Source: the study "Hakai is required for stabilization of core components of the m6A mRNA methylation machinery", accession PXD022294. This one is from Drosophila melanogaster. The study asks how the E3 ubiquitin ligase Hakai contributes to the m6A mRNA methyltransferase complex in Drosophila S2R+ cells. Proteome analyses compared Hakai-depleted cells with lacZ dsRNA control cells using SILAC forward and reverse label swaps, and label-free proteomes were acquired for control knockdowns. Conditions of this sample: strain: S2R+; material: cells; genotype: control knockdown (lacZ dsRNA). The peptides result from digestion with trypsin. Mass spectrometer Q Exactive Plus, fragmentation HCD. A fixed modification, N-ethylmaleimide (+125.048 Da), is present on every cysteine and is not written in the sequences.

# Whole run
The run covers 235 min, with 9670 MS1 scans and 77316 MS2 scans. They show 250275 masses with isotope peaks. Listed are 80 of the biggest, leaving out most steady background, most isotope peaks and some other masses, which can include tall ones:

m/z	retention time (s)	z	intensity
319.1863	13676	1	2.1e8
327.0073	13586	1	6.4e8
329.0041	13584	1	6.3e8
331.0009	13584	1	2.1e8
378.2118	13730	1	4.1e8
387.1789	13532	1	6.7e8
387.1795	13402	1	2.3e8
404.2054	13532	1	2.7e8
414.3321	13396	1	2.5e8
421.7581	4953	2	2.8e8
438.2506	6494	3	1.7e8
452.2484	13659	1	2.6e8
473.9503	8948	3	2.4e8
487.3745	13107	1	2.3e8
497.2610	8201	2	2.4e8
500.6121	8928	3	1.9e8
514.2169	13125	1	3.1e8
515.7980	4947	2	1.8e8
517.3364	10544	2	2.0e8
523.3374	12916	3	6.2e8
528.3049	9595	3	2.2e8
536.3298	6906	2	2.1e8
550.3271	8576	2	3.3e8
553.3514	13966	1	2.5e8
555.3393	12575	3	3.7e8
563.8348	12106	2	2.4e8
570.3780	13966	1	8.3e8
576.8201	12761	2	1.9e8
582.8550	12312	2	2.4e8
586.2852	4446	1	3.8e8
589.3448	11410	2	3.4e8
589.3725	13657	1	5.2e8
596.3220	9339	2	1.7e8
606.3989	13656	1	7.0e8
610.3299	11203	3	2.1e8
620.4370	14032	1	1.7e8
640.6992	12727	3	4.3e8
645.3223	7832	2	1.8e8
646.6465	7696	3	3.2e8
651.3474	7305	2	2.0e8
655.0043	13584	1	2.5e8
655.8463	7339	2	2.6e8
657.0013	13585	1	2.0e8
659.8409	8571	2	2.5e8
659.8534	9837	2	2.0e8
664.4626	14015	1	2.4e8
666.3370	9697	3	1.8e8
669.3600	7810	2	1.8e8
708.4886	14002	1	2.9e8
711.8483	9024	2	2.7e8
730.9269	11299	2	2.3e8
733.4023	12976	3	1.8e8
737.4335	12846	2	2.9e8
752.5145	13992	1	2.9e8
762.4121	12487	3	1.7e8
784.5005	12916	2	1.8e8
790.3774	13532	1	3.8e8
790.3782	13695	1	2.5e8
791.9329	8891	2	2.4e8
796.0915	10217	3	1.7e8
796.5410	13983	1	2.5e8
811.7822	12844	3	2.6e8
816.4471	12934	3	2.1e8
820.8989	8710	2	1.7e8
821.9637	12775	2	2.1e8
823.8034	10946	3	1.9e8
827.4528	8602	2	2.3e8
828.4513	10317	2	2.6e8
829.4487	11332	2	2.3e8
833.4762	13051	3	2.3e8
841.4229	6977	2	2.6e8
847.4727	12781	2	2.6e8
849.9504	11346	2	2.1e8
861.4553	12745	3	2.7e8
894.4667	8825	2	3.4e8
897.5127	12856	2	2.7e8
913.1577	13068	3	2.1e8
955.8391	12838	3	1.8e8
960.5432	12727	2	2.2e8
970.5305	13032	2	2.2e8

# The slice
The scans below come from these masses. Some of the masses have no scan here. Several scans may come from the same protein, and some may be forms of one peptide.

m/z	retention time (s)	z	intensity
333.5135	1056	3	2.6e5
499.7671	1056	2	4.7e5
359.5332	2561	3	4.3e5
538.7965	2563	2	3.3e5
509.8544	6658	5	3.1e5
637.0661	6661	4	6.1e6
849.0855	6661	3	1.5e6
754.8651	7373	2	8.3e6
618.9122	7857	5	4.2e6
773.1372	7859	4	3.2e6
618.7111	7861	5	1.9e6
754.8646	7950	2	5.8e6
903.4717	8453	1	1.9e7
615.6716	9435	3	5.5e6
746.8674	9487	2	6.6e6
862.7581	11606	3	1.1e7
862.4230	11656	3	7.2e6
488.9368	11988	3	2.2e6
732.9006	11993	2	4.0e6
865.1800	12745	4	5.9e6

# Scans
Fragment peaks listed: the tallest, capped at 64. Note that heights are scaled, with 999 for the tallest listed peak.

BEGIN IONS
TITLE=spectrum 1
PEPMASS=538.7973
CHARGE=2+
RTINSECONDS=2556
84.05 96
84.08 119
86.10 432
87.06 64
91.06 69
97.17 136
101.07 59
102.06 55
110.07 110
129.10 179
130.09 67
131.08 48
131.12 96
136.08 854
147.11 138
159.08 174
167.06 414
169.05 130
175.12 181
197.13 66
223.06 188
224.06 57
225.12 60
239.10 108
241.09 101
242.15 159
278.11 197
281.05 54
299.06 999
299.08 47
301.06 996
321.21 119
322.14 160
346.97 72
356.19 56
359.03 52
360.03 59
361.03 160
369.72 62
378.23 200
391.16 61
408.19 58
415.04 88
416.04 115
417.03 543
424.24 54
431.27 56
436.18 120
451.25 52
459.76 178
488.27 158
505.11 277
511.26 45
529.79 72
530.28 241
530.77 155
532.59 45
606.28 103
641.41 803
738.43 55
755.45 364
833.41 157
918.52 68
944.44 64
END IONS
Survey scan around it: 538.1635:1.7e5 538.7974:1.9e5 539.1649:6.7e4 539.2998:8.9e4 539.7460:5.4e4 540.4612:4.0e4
What each peak is:
- y1 +R, 175.12
- y3 +QK, 431.27
- y5 +PI, 641.41
- y5(2+), 321.21
- y6 +N, 755.45
- y6(2+), 378.23
- y7 +Y, 918.52
- y7(2+), 459.76
- y8(2+) +G, 488.27
- b2 +TG, 159.08
- b3 +Y, 322.14
- b4 +N, 436.18
- y6-17, 738.43
- y6-17(2+), 369.72
- y7-17(2+), 451.25
- a2, 131.08
- a4, 408.19
- prec-18(2+), 529.79
- prec-17(2+), 530.28
- Imm-Q-17, 84.05
- Imm-K-17, 84.08
- Imm-L/I, 86.10
- Imm-N, 87.06
- Imm-Q, 101.07
- Imm-Y, 136.08
Peptide: TGYNPIQKR (prob. 99%)

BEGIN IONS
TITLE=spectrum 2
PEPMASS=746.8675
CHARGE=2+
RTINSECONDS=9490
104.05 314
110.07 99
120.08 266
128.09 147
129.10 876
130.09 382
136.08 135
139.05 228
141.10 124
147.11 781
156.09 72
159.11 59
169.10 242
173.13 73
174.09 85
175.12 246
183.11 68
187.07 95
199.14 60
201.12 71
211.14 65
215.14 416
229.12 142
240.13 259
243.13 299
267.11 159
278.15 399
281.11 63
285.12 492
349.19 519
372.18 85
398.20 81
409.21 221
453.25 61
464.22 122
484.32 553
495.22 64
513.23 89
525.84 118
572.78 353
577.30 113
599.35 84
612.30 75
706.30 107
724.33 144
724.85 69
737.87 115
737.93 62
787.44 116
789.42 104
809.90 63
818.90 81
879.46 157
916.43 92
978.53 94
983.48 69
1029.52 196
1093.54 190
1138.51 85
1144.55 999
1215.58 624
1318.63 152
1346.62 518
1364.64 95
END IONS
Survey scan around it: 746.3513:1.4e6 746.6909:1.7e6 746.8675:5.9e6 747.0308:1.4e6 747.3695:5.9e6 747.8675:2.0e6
What each peak is:
- y1 +K, 147.11
- y2 +M, 278.15
- y3 +A, 349.19
- y4 +D, 464.22
- y5 +L, 577.30
- y7 +PI, 787.44
- b5, 706.30
- b7 +PI, 916.43
- b8 +L, 1029.52
- b9 +D, 1144.55
- b9(2+), 572.78
- b10 +A, 1215.58
- b11 +M, 1346.62
- y1-18, 129.10
- y1-17, 130.09
- a11, 1318.63
- prec-18(2+), 737.87
- DA internal, 187.07
- LD-28 internal, 201.12
- PI internal, 211.14
- LD internal, 229.12
- Imm-M, 104.05
- Imm-Y, 136.08
Peptide: CTGYRPILDAMK (prob. 99%)

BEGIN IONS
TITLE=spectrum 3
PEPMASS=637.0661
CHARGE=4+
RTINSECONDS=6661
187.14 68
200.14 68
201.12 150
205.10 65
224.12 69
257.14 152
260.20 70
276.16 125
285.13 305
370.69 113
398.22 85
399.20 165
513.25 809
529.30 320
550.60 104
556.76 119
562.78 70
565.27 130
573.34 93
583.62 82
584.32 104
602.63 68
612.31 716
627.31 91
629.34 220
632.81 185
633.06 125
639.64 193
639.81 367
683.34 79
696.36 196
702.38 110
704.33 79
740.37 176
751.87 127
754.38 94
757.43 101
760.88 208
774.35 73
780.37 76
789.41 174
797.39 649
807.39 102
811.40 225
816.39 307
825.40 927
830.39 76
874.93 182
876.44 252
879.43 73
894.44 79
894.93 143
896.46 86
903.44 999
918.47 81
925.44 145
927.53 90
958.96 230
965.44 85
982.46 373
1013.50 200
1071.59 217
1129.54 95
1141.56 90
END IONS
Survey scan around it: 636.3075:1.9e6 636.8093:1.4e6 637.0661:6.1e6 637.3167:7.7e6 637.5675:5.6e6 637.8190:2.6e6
What each peak is:
- y2 +LK, 260.20
- y5 +GQQ, 573.34
- y6 +E, 702.38
- y7 +S, 789.41
- y8 +S, 876.44
- y9 +H, 1013.50
- y10 +Q, 1141.56
- y11(2+) +H, 639.81
- y12(2+) +L, 696.36
- y13(2+) +E, 760.88
- y14(2+) +E, 825.40
- y14(3+), 550.60
- y15(2+) +V, 874.93
- y15(3+), 583.62
- y16(2+) +G, 903.44
- y16(3+), 602.63
- y20(3+), 754.38
- b2 +HF, 285.13
- b3 +I, 398.22
- b4 +D, 513.25
- b5 +V, 612.31
- b6 +Q, 740.37
- b6(2+), 370.69
- b7 +G, 797.39
- b7(2+), 399.20
- b8 +V, 896.46
- y10-17(2+), 562.78
- y13-18(2+), 751.87
- y14-18(2+), 816.39
- y16-18(2+), 894.44
- y16-17(2+), 894.93
- y17-17(2+), 958.96
- b7-17, 780.37
- b8-17, 879.43
- a2, 257.14
- a5, 584.32
- prec-17(4+), 632.81
- prec-17(4+) 13C, 633.06
Peptide: HFIDVQGVEELHQHSSEGQQLK (prob. 99%)
Probably co-isolated: AAFGNGAM(+15.99)FIEK [z=2] - y2 276.16, y5 683.34, y7 811.40, y8 925.44, y9 982.46, y10 1129.54

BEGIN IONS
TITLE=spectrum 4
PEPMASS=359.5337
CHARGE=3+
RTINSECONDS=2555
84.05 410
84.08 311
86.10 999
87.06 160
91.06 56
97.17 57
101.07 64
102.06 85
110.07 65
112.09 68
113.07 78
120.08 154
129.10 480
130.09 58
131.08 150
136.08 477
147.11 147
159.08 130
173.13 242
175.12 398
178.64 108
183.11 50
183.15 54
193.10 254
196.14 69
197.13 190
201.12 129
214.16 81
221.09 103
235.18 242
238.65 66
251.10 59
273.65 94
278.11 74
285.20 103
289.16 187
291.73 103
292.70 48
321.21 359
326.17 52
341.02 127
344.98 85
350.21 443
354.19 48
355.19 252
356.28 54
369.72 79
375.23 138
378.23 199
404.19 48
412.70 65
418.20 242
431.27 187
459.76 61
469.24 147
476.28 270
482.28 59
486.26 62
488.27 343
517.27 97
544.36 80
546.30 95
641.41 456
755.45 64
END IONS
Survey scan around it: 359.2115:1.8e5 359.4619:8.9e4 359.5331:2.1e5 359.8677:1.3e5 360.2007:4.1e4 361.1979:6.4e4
The same neutral mass as scan 1, in a different charge state and at about the same time. Shared peaks include that scan's y1, y3, y5, y5(2+), y6, y6(2+), y7(2+) and y8(2+).
What each peak is:
- y1 +R, 175.12
- y3 +QK, 431.27
- y4 +I, 544.36
- y5 +P, 641.41
- y5(2+), 321.21
- y6 +N, 755.45
- y6(2+), 378.23
- y7(2+) +Y, 459.76
- y8(2+) +G, 488.27
- b2 +TG, 159.08
- y2-18, 285.20
- y6-17(2+), 369.72
- a2, 131.08
- Imm-Q-17, 84.05
- Imm-K-17, 84.08
- Imm-L/I, 86.10
- Imm-N, 87.06
- Imm-Q, 101.07
- Imm-R-17, 112.09
- Imm-Y, 136.08
Peptide: TGYNPIQKR (prob. 99%)

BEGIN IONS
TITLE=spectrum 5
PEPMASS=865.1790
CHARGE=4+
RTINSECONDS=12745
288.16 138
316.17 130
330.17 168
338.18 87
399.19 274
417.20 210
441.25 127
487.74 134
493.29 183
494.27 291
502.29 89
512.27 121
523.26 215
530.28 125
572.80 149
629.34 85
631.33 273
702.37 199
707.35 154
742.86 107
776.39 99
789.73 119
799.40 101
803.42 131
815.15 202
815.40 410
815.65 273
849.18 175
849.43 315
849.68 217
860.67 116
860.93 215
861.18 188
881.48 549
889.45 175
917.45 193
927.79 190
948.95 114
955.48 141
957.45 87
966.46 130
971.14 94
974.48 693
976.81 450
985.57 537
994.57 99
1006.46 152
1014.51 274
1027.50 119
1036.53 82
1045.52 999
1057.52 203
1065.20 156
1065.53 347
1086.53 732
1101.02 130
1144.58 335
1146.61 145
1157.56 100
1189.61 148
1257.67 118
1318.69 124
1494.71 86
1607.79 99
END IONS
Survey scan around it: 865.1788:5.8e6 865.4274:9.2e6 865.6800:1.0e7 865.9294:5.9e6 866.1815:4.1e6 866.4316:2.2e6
What each peak is:
- y2 +YR, 338.18
- y4 +GV, 494.27
- y5 +H, 631.33
- y5(2+), 316.17
- y6 +A, 702.37
- y7 +T, 803.42
- y8 +N, 917.45
- y9 +G, 974.48
- y9(2+), 487.74
- y10 +A, 1045.52
- y10(2+), 523.26
- y11 +V, 1144.58
- y11(2+), 572.80
- y12 +L, 1257.67
- y12(2+), 629.34
- y14(2+) +FM(+15.99), 776.39
- y17(2+) +SEE, 948.95
- y18(2+) +D, 1006.46
- y21(3+) +KVK, 789.73
- y25(3+), 927.79
- y26(3+) +F, 976.81
- y27(3+) +L, 1014.51
- y28(3+) +E, 1057.52
- y29(3+) +S, 1086.53
- y29(4+), 815.15
- b3 +SLS, 288.16
- b4 +E, 417.20
- b5 +L, 530.28
- b12, 1318.69
- b16(2+), 889.45
- b18(2+) +EF, 1027.50
- b19(2+) +M(+15.99), 1101.02
- b20(2+) +L, 1157.56
- y9-17, 957.45
- b4-18, 399.19
- b5-18, 512.27
- a5, 502.29
- prec-64(4+), 849.18
- prec-18(4+), 860.67
- prec-17(4+), 860.93
- LSE internal, 330.17
- y29(4+) 13C, 815.40
- y29(4+) 13C2, 815.65
- prec-64(4+) 13C, 849.43
- prec-64(4+) 13C2, 849.68
- prec-17(4+) 13C, 861.18
Peptide: SLSELFDALDKVKDSEEFM(+15.99)LVAGNTAHGVYR (prob. 99%)

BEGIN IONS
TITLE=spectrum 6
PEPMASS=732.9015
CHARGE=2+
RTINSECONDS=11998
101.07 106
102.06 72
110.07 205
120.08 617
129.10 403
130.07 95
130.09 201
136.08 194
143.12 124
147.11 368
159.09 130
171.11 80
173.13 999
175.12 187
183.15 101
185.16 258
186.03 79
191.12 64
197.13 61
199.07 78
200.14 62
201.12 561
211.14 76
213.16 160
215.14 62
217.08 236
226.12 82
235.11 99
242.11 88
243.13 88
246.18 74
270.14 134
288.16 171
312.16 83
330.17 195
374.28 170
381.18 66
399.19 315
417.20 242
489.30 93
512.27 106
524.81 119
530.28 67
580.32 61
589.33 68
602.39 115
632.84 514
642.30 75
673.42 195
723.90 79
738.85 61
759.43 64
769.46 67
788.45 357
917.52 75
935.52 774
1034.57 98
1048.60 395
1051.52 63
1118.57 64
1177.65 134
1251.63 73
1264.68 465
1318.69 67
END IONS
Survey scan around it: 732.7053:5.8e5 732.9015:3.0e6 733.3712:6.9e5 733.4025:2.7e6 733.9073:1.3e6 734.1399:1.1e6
Against scan 5, the neutral mass is about 1992.90 Da lighter. Recurring here: that scan's b3, b4, b5 and b12.
What each peak is:
- y1 +K, 147.11
- y2 +V, 246.18
- y3 +K, 374.28
- y4 +D, 489.30
- y5 +L, 602.39
- y6 +A, 673.42
- y7 +D, 788.45
- y8 +F, 935.52
- y9 +L, 1048.60
- y9(2+), 524.81
- y10 +E, 1177.65
- y10(2+), 589.33
- y11 +S, 1264.68
- y11(2+), 632.84
- b2 +SL, 201.12
- b3 +S, 288.16
- b4 +E, 417.20
- b5 +L, 530.28
- b12, 1318.69
- y1-18, 129.10
- y1-17, 130.09
- y8-18, 917.52
- y10-18(2+), 580.32
- b3-18, 270.14
- b4-18, 399.19
- b5-18, 512.27
- a2, 173.13
- prec-18(2+), 723.90
- SE-18 internal, 199.07
- EL-28 internal, 215.14
- SE internal, 217.08
- EL internal, 243.13
- LSE-18 internal, 312.16
- LSE internal, 330.17
- Imm-E, 102.06
- Imm-F, 120.08
Peptide: SLSELFDALDKVK (prob. 99%)

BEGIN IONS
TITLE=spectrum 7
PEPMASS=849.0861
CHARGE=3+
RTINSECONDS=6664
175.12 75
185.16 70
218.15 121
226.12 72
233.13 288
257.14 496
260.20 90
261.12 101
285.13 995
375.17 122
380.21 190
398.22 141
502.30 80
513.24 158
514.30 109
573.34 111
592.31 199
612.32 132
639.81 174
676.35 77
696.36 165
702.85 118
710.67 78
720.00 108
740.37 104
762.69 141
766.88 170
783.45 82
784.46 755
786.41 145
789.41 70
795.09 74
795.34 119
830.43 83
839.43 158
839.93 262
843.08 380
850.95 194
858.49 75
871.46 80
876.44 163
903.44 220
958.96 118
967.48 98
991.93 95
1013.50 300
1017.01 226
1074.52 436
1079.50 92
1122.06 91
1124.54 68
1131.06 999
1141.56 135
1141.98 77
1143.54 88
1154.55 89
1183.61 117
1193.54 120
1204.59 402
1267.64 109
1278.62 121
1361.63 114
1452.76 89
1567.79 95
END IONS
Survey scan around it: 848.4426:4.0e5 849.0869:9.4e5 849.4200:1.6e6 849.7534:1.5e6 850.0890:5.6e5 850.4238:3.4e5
Same neutral mass as scan 3, in a different charge state and at about the same time. Shared peaks include that scan's y5, y7, y8, y9, y10, y11(2+), y12(2+) and y16(2+).
What each peak is:
- y2 +LK, 260.20
- y5 +GQQ, 573.34
- y7 +SE, 789.41
- y8 +S, 876.44
- y9 +H, 1013.50
- y10 +Q, 1141.56
- y11 +H, 1278.62
- y11(2+), 639.81
- y12(2+) +L, 696.36
- y16(2+), 903.44
- y17(2+) +Q, 967.48
- y18(2+) +V, 1017.01
- y19(2+) +D, 1074.52
- y20(2+) +I, 1131.06
- y21(2+) +F, 1204.59
- b2 +HF, 285.13
- b3 +I, 398.22
- b4 +D, 513.24
- b5 +V, 612.32
- b6 +Q, 740.37
- b10, 1154.55
- b11 +L, 1267.64
- b12(2+) +H, 702.85
- b13(2+) +Q, 766.88
- b19(2+), 1079.50
- b20(2+) +Q, 1143.54
- y10-17, 1124.54
- y17-17(2+), 958.96
- y20-18(2+), 1122.06
- b3-18, 380.21
- a2, 257.14
- prec-18(3+), 843.08
Peptide: HFIDVQGVEELHQHSSEGQQLK (prob. 99%)

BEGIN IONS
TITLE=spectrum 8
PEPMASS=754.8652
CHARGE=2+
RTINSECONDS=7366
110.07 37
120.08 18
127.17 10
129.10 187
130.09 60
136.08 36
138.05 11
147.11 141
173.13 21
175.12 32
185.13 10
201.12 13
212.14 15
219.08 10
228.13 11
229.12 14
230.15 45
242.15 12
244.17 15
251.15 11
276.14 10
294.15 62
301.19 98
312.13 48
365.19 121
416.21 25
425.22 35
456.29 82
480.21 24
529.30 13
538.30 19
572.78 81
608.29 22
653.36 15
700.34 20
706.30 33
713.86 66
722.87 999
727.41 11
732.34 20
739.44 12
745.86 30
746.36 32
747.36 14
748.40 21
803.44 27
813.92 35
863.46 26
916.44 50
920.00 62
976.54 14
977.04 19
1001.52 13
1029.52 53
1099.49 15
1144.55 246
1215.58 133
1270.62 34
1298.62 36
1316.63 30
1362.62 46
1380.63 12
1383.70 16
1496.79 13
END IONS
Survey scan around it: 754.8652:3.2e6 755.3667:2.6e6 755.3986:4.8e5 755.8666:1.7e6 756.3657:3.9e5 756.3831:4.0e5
Relative to scan 2, this peptide measures about 16.00 Da heavier. Shared peaks include scan 2's b5, b7, b8, b9, b9(2+), b10 and y1. Shifted by that mass: scan 2's b11 to 1362.62, y2 to 294.15, y3 to 365.19, y4 to 480.21, y7 to 803.44.
What each peak is:
- y1 +K, 147.11
- y2 +M(+15.99), 294.15
- y3 +A, 365.19
- y4 +D, 480.21
- y7 +PIL, 803.44
- b5, 706.30
- b7 +PI, 916.44
- b8 +L, 1029.52
- b9 +D, 1144.55
- b9(2+), 572.78
- b10 +A, 1215.58
- b10(2+), 608.29
- b11 +M(+15.99), 1362.62
- y1-18, 129.10
- y1-17, 130.09
- y2-64, 230.15
- y2-18, 276.14
- y3-64, 301.19
- y4-64, 416.21
- y5-64, 529.30
- y7-64, 739.44
- b11-64, 1298.62
- a8, 1001.52
- prec-64(2+), 722.87
- prec-18(2+), 745.86
- Imm-Y, 136.08
- prec-18(2+) 13C, 746.36
Peptide: CTGYRPILDAM(+15.99)K (prob. 99%)

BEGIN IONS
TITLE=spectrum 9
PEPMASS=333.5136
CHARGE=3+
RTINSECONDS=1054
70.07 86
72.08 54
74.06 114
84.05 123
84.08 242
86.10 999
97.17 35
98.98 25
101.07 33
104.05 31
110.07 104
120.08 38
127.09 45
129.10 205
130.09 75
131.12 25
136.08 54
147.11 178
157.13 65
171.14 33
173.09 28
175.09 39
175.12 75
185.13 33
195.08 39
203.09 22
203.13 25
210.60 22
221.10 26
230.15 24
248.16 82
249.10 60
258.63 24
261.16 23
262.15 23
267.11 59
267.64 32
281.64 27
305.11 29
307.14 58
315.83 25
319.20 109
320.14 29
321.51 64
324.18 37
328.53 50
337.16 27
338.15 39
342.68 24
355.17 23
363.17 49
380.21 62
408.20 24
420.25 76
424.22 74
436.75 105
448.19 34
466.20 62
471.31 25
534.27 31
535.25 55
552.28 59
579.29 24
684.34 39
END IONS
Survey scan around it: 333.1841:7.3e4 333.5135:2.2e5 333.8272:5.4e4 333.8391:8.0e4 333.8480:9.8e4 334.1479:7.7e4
What each peak is:
- y1 +K, 147.11
- y1(2+), 74.06
- y2 +T, 248.16
- y3 +A, 319.20
- y4 +T, 420.25
- b2 +EH, 267.11
- b3 +A, 338.15
- b4 +Q, 466.20
- b5 +L, 579.29
- y1-18, 129.10
- y1-17, 130.09
- y2-18, 230.15
- b2-18, 249.10
- b3-18, 320.14
- b4-18, 448.19
- TA internal, 173.09
- HAQ internal, 337.16
- Imm-E-18, 84.05
- Imm-K-17, 84.08
- Imm-L/I, 86.10
- Imm-Q, 101.07
- Imm-H, 110.07
Peptide: EHAQLTATK (prob. 99%)

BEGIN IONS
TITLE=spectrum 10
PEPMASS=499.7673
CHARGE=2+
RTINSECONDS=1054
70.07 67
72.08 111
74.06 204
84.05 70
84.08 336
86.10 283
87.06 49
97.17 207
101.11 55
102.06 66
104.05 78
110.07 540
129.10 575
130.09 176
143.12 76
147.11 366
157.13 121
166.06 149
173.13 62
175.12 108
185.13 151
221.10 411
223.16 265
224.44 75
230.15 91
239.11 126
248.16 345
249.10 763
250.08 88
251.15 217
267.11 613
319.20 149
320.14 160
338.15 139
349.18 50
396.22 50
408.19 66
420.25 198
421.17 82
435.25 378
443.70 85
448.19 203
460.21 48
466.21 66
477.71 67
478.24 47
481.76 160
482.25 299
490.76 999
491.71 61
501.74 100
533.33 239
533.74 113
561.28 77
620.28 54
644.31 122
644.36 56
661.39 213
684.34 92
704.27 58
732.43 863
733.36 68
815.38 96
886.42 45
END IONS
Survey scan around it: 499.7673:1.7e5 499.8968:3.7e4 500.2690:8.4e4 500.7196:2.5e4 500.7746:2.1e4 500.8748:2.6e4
The same neutral mass as scan 9, in a different charge state and at about the same time. Shared peaks include that scan's b2, b3, b4, y1, y2, y3 and y4.
What each peak is:
- y1 +K, 147.11
- y2 +T, 248.16
- y3 +A, 319.20
- y4 +T, 420.25
- y5 +L, 533.33
- y6 +Q, 661.39
- y7 +A, 732.43
- y8(2+) +H, 435.25
- b2 +EH, 267.11
- b3 +A, 338.15
- b4 +Q, 466.21
- y1-18, 129.10
- y1-17, 130.09
- y2-18, 230.15
- y6-17, 644.36
- b2-18, 249.10
- b3-18, 320.14
- b4-18, 448.19
- b5-18, 561.28
- b7-18, 733.36
- a1, 102.06
- a2, 239.11
- prec-18(2+), 490.76
- Imm-T, 74.06
- Imm-E-18, 84.05
- Imm-K-17, 84.08
- Imm-L/I, 86.10
- Imm-K, 101.11
- Imm-H, 110.07
Peptide: EHAQLTATK (prob. 99%)

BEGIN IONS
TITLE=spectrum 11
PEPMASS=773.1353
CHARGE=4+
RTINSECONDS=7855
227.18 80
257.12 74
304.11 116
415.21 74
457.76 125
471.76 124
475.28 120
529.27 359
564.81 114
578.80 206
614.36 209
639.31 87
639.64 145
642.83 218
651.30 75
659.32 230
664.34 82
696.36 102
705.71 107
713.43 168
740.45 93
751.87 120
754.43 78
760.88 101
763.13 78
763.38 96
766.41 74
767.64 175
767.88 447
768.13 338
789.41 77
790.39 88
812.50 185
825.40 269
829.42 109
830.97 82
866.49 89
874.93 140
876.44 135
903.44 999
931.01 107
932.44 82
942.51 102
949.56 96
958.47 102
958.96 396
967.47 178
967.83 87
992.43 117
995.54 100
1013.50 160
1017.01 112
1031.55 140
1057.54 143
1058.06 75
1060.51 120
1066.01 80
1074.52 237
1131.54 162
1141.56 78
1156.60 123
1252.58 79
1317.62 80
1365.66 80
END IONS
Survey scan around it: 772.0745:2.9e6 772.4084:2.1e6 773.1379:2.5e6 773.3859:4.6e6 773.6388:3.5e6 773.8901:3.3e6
Compared with scan 7, this peptide measures about 544.28 Da heavier. Recurring here: that scan's y8, y9, y10, y12(2+), y16(2+), y17(2+), y18(2+) and y19(2+). Shifted by that mass: scan 7's b2 to 829.42 (b7 here), b3 to 942.51 (b8 here), b4 to 1057.54 (b9 here), b5 to 1156.60 (b10 here).
What each peak is:
- y7, 789.41
- y8 +S, 876.44
- y9 +H, 1013.50
- y10 +Q, 1141.56
- y12(2+) +LH, 696.36
- y13(2+) +E, 760.88
- y14(2+) +E, 825.40
- y15(2+) +V, 874.93
- y16(2+) +G, 903.44
- y17(2+) +Q, 967.47
- y18(2+) +V, 1017.01
- y19(2+) +D, 1074.52
- y25(3+), 967.83
- b3 +STD, 304.11
- b7, 829.42
- b7(2+), 415.21
- b8 +I, 942.51
- b8(2+), 471.76
- b9 +D, 1057.54
- b9(2+), 529.27
- b10 +V, 1156.60
- b10(2+), 578.80
- b11(2+) +Q, 642.83
- y13-18(2+), 751.87
- y17-18(2+), 958.47
- y17-17(2+), 958.96
- y19-17(2+), 1066.01
- b6-18, 664.34
- QQ internal, 257.12
Peptide: STDIKHFIDVQGVEELHQHSSEGQQLK (prob. 99%)

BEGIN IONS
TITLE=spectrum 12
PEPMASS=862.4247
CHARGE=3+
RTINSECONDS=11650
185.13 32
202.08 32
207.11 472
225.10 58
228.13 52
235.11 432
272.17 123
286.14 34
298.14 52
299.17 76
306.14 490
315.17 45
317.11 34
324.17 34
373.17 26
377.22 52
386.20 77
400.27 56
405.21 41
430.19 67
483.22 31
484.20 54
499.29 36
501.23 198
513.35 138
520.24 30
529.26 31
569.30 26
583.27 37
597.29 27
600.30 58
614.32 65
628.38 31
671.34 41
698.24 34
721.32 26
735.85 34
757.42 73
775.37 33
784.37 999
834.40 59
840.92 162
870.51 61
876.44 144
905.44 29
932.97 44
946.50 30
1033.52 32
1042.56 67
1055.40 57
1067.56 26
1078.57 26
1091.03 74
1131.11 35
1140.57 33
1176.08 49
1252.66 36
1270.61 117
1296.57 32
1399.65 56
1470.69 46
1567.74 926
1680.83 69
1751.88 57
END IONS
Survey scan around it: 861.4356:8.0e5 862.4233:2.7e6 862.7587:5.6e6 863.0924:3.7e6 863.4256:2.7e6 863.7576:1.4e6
What each peak is:
- y2 +PR, 272.17
- y3 +K, 400.27
- y4 +L, 513.35
- y5 +D, 628.38
- y6 +E, 757.42
- y7 +I, 870.51
- y9 +GD, 1042.56
- y10 +C, 1270.61
- y11 +E, 1399.65
- y12 +A, 1470.69
- y12(2+), 735.85
- y13 +P, 1567.74
- y13(2+), 784.37
- y14 +I, 1680.83
- y14(2+), 840.92
- y15 +A, 1751.88
- y15(2+), 876.44
- y16(2+) +I, 932.97
- y18(2+) +SN, 1033.52
- y19(2+) +D, 1091.03
- y20(2+) +V, 1140.57
- y21(2+) +A, 1176.08
- b2 +SF, 235.11
- b3 +A, 306.14
- b4 +V, 405.21
- b5 +D, 520.24
- b7 +SN, 721.32
- b8 +I, 834.40
- b9 +A, 905.44
- y13-18(2+), 775.37
- a2, 207.11
- a4, 377.22
- IA internal, 185.13
- SN internal, 202.08
- NI internal, 228.13
- AVD internal, 286.14
- PAE internal, 298.14
- NIA internal, 299.17
- SNI internal, 315.17
- DSN internal, 317.11
- AVDS internal, 373.17
- SNIA internal, 386.20
- DSNI internal, 430.19
- PAECGD internal, 698.24
Peptide: SFAVDSNIAIPAECGDIEDLKPR (prob. 99%)

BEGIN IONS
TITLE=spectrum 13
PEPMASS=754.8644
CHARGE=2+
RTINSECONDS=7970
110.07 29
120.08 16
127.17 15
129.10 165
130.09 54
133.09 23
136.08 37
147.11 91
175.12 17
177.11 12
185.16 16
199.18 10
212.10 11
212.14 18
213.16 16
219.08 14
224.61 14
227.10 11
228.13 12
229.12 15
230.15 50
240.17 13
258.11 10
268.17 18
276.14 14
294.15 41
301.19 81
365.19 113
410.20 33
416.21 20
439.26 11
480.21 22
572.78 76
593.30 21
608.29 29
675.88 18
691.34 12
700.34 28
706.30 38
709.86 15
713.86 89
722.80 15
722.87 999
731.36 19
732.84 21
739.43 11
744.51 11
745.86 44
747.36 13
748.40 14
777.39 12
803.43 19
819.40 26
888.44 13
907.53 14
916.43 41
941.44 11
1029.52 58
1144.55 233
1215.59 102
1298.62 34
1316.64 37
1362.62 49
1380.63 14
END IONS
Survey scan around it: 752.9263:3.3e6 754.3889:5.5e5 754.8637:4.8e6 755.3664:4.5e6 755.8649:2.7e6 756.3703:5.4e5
The same precursor as scan 8, but 10 min later. Recurring here: scan 8's b10, b10(2+), b11, y1, y2, y3, y4 and y7.
What each peak is:
- y1 +K, 147.11
- y2 +M(+15.99), 294.15
- y3 +A, 365.19
- y4 +D, 480.21
- y5 +L, 593.30
- y7 +PI, 803.43
- b5, 706.30
- b7 +PI, 916.43
- b8 +L, 1029.52
- b9 +D, 1144.55
- b9(2+), 572.78
- b10 +A, 1215.59
- b10(2+), 608.29
- b11 +M(+15.99), 1362.62
- y1-18, 129.10
- y1-17, 130.09
- y2-64, 230.15
- y2-18, 276.14
- y3-64, 301.19
- y4-64, 416.21
- y7-64, 739.43
- b11-64, 1298.62
- a7, 888.44
- prec-64(2+), 722.87
- prec-18(2+), 745.86
- PILD internal, 439.26
- Imm-Y, 136.08
Peptide: CTGYRPILDAM(+15.99)K (prob. 99%)

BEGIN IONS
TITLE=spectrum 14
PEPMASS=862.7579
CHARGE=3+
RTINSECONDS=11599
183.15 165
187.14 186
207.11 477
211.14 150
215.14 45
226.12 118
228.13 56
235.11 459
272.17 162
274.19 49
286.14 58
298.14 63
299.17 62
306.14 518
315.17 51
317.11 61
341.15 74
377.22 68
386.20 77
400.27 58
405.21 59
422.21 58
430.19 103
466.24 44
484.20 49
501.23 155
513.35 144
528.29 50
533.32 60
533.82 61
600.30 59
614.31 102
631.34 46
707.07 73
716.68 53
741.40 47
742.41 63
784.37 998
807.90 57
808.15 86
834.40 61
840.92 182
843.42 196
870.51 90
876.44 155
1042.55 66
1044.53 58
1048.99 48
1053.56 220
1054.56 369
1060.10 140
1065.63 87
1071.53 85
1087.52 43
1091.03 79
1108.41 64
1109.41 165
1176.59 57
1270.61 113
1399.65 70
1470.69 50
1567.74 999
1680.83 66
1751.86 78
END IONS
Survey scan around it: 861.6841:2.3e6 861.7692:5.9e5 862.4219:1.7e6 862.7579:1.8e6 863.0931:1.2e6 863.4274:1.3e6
What each peak is:
- y2 +PR, 272.17
- y3 +K, 400.27
- y4 +L, 513.35
- y7 +IED, 870.51
- y9 +GD, 1042.55
- y10 +C, 1270.61
- y11 +E, 1399.65
- y12 +A, 1470.69
- y13 +P, 1567.74
- y13(2+), 784.37
- y14 +I, 1680.83
- y14(2+), 840.92
- y15 +A, 1751.86
- y15(2+), 876.44
- y19(2+), 1091.03
- b2 +SF, 235.11
- b3 +A, 306.14
- b4 +V, 405.21
- b8, 834.40
- a2, 207.11
- a4, 377.22
- IP-28 internal, 183.15
- IP internal, 211.14
- NI internal, 228.13
- AVD internal, 286.14
- PAE internal, 298.14
- NIA internal, 299.17
- SNI internal, 315.17
- DSN internal, 317.11
- SNIA internal, 386.20
- DSNI internal, 430.19
Peptide: SFAVDSNIAIPAECGDIEDLKPR with an M+1 precursor (prob. 99%)

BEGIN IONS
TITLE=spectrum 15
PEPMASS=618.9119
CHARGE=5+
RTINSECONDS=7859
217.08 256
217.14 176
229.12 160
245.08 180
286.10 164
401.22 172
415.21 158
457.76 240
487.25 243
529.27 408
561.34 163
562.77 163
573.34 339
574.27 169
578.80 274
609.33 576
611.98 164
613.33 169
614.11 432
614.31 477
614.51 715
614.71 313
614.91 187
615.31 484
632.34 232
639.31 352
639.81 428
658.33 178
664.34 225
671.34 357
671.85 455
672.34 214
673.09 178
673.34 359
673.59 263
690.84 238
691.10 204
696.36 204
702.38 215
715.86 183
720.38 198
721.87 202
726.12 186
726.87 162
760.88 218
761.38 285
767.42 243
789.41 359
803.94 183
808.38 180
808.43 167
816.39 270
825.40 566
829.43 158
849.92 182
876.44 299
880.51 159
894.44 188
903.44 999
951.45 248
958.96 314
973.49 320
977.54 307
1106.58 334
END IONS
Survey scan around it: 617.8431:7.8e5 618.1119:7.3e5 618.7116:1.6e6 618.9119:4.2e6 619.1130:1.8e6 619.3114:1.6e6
What each peak is:
- y5, 573.34
- y6 +E, 702.38
- y7 +S, 789.41
- y8 +S, 876.44
- y11(2+) +HQH, 639.81
- y12(2+) +L, 696.36
- y13(2+) +E, 760.88
- y14(2+) +E, 825.40
- y16(2+) +GV, 903.44
- b7, 829.43
- b7(2+), 415.21
- b9(2+) +ID, 529.27
- b10(2+) +V, 578.80
- b12(2+) +QG, 671.34
- b15(2+) +VEE, 849.92
- y10-17(2+), 562.77
- y14-18(2+), 816.39
- y16-18(2+), 894.44
- y17-17(2+), 958.96
- b3-18, 286.10
- b6-18, 664.34
- prec-17(5+), 615.31
- b12(2+) 13C, 671.85
- y13(2+) 13C, 761.38
Peptide: STDIKHFIDVQGVEELHQHSSEGQQLK with an M+1 precursor (prob. 99%)

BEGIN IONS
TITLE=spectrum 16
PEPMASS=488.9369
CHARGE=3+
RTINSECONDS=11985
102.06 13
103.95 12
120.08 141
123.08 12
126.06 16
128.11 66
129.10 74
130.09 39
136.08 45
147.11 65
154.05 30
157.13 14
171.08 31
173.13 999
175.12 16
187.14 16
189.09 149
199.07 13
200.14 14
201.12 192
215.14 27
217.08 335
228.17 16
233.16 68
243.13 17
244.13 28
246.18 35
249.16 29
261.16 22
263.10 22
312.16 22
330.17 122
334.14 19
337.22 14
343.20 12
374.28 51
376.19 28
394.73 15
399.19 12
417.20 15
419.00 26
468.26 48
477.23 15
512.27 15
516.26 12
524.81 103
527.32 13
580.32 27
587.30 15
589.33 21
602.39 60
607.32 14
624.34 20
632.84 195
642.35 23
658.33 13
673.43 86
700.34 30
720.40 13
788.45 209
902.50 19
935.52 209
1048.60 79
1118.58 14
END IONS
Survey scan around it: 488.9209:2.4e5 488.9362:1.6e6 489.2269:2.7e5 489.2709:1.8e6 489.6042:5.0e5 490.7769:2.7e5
Same neutral mass as scan 6, in a different charge state and at about the same time. The peaks in common include that scan's y5, y6, y7, y8, y9, y9(2+), y10(2+) and y11(2+).
What each peak is:
- y1 +K, 147.11
- y2 +V, 246.18
- y3 +K, 374.28
- y5 +LD, 602.39
- y6 +A, 673.43
- y6(2+), 337.22
- y7 +D, 788.45
- y7(2+), 394.73
- y8 +F, 935.52
- y8(2+), 468.26
- y9 +L, 1048.60
- y9(2+), 524.81
- y10(2+) +E, 589.33
- y11(2+) +S, 632.84
- b2 +SL, 201.12
- b4 +SE, 417.20
- y1-18, 129.10
- y1-17, 130.09
- y2-18, 228.17
- y10-18(2+), 580.32
- b4-18, 399.19
- b5-18, 512.27
- a2, 173.13
- SE-28 internal, 189.09
- SE-18 internal, 199.07
- EL-28 internal, 215.14
- SE internal, 217.08
- LF-28 internal, 233.16
- EL internal, 243.13
- DK internal, 244.13
- LF internal, 261.16
- FD internal, 263.10
- LSE-18 internal, 312.16
- LSE internal, 330.17
- FDA internal, 334.14
- DKV internal, 343.20
- LFD internal, 376.19
- SELF internal, 477.23
- Imm-E, 102.06
- Imm-F, 120.08
Peptide: SLSELFDALDKVK (prob. 99%)

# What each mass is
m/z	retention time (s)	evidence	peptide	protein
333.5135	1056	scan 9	EHAQLTATK	AOX3
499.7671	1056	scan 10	EHAQLTATK	AOX3
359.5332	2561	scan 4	TGYNPIQKR	AOX3
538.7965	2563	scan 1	TGYNPIQKR	AOX3
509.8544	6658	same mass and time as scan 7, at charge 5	HFIDVQGVEELHQHSSEGQQLK	AOX3
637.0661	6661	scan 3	HFIDVQGVEELHQHSSEGQQLK	AOX3
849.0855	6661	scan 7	HFIDVQGVEELHQHSSEGQQLK	AOX3
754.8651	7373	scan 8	CTGYRPILDAM(+15.99)K	AOX3
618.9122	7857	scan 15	STDIKHFIDVQGVEELHQHSSEGQQLK with an M+1 precursor	AOX3
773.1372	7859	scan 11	STDIKHFIDVQGVEELHQHSSEGQQLK	AOX3
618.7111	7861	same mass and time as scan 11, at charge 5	STDIKHFIDVQGVEELHQHSSEGQQLK	AOX3
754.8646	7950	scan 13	CTGYRPILDAM(+15.99)K	AOX3
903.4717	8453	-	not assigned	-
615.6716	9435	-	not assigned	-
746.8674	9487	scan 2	CTGYRPILDAMK	AOX3
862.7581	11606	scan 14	SFAVDSNIAIPAECGDIEDLKPR with an M+1 precursor	AOX3
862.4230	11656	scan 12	SFAVDSNIAIPAECGDIEDLKPR	AOX3
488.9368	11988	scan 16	SLSELFDALDKVK	AOX3
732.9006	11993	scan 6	SLSELFDALDKVK	AOX3
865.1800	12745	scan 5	SLSELFDALDKVKDSEEFM(+15.99)LVAGNTAHGVYR	AOX3

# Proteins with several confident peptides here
- Scans 1, 2, 3, 4, 5, 6, 7, 8, 9, 10, 11, 12, 13, 14, 15 and 16: 8 peptides of Aldehyde oxidase 3, isoform A (AOX3, Q9VF51). These scans cover residues 31-39, 89-97, 144-178, 209-239 and 241-267 of its 1254 residues.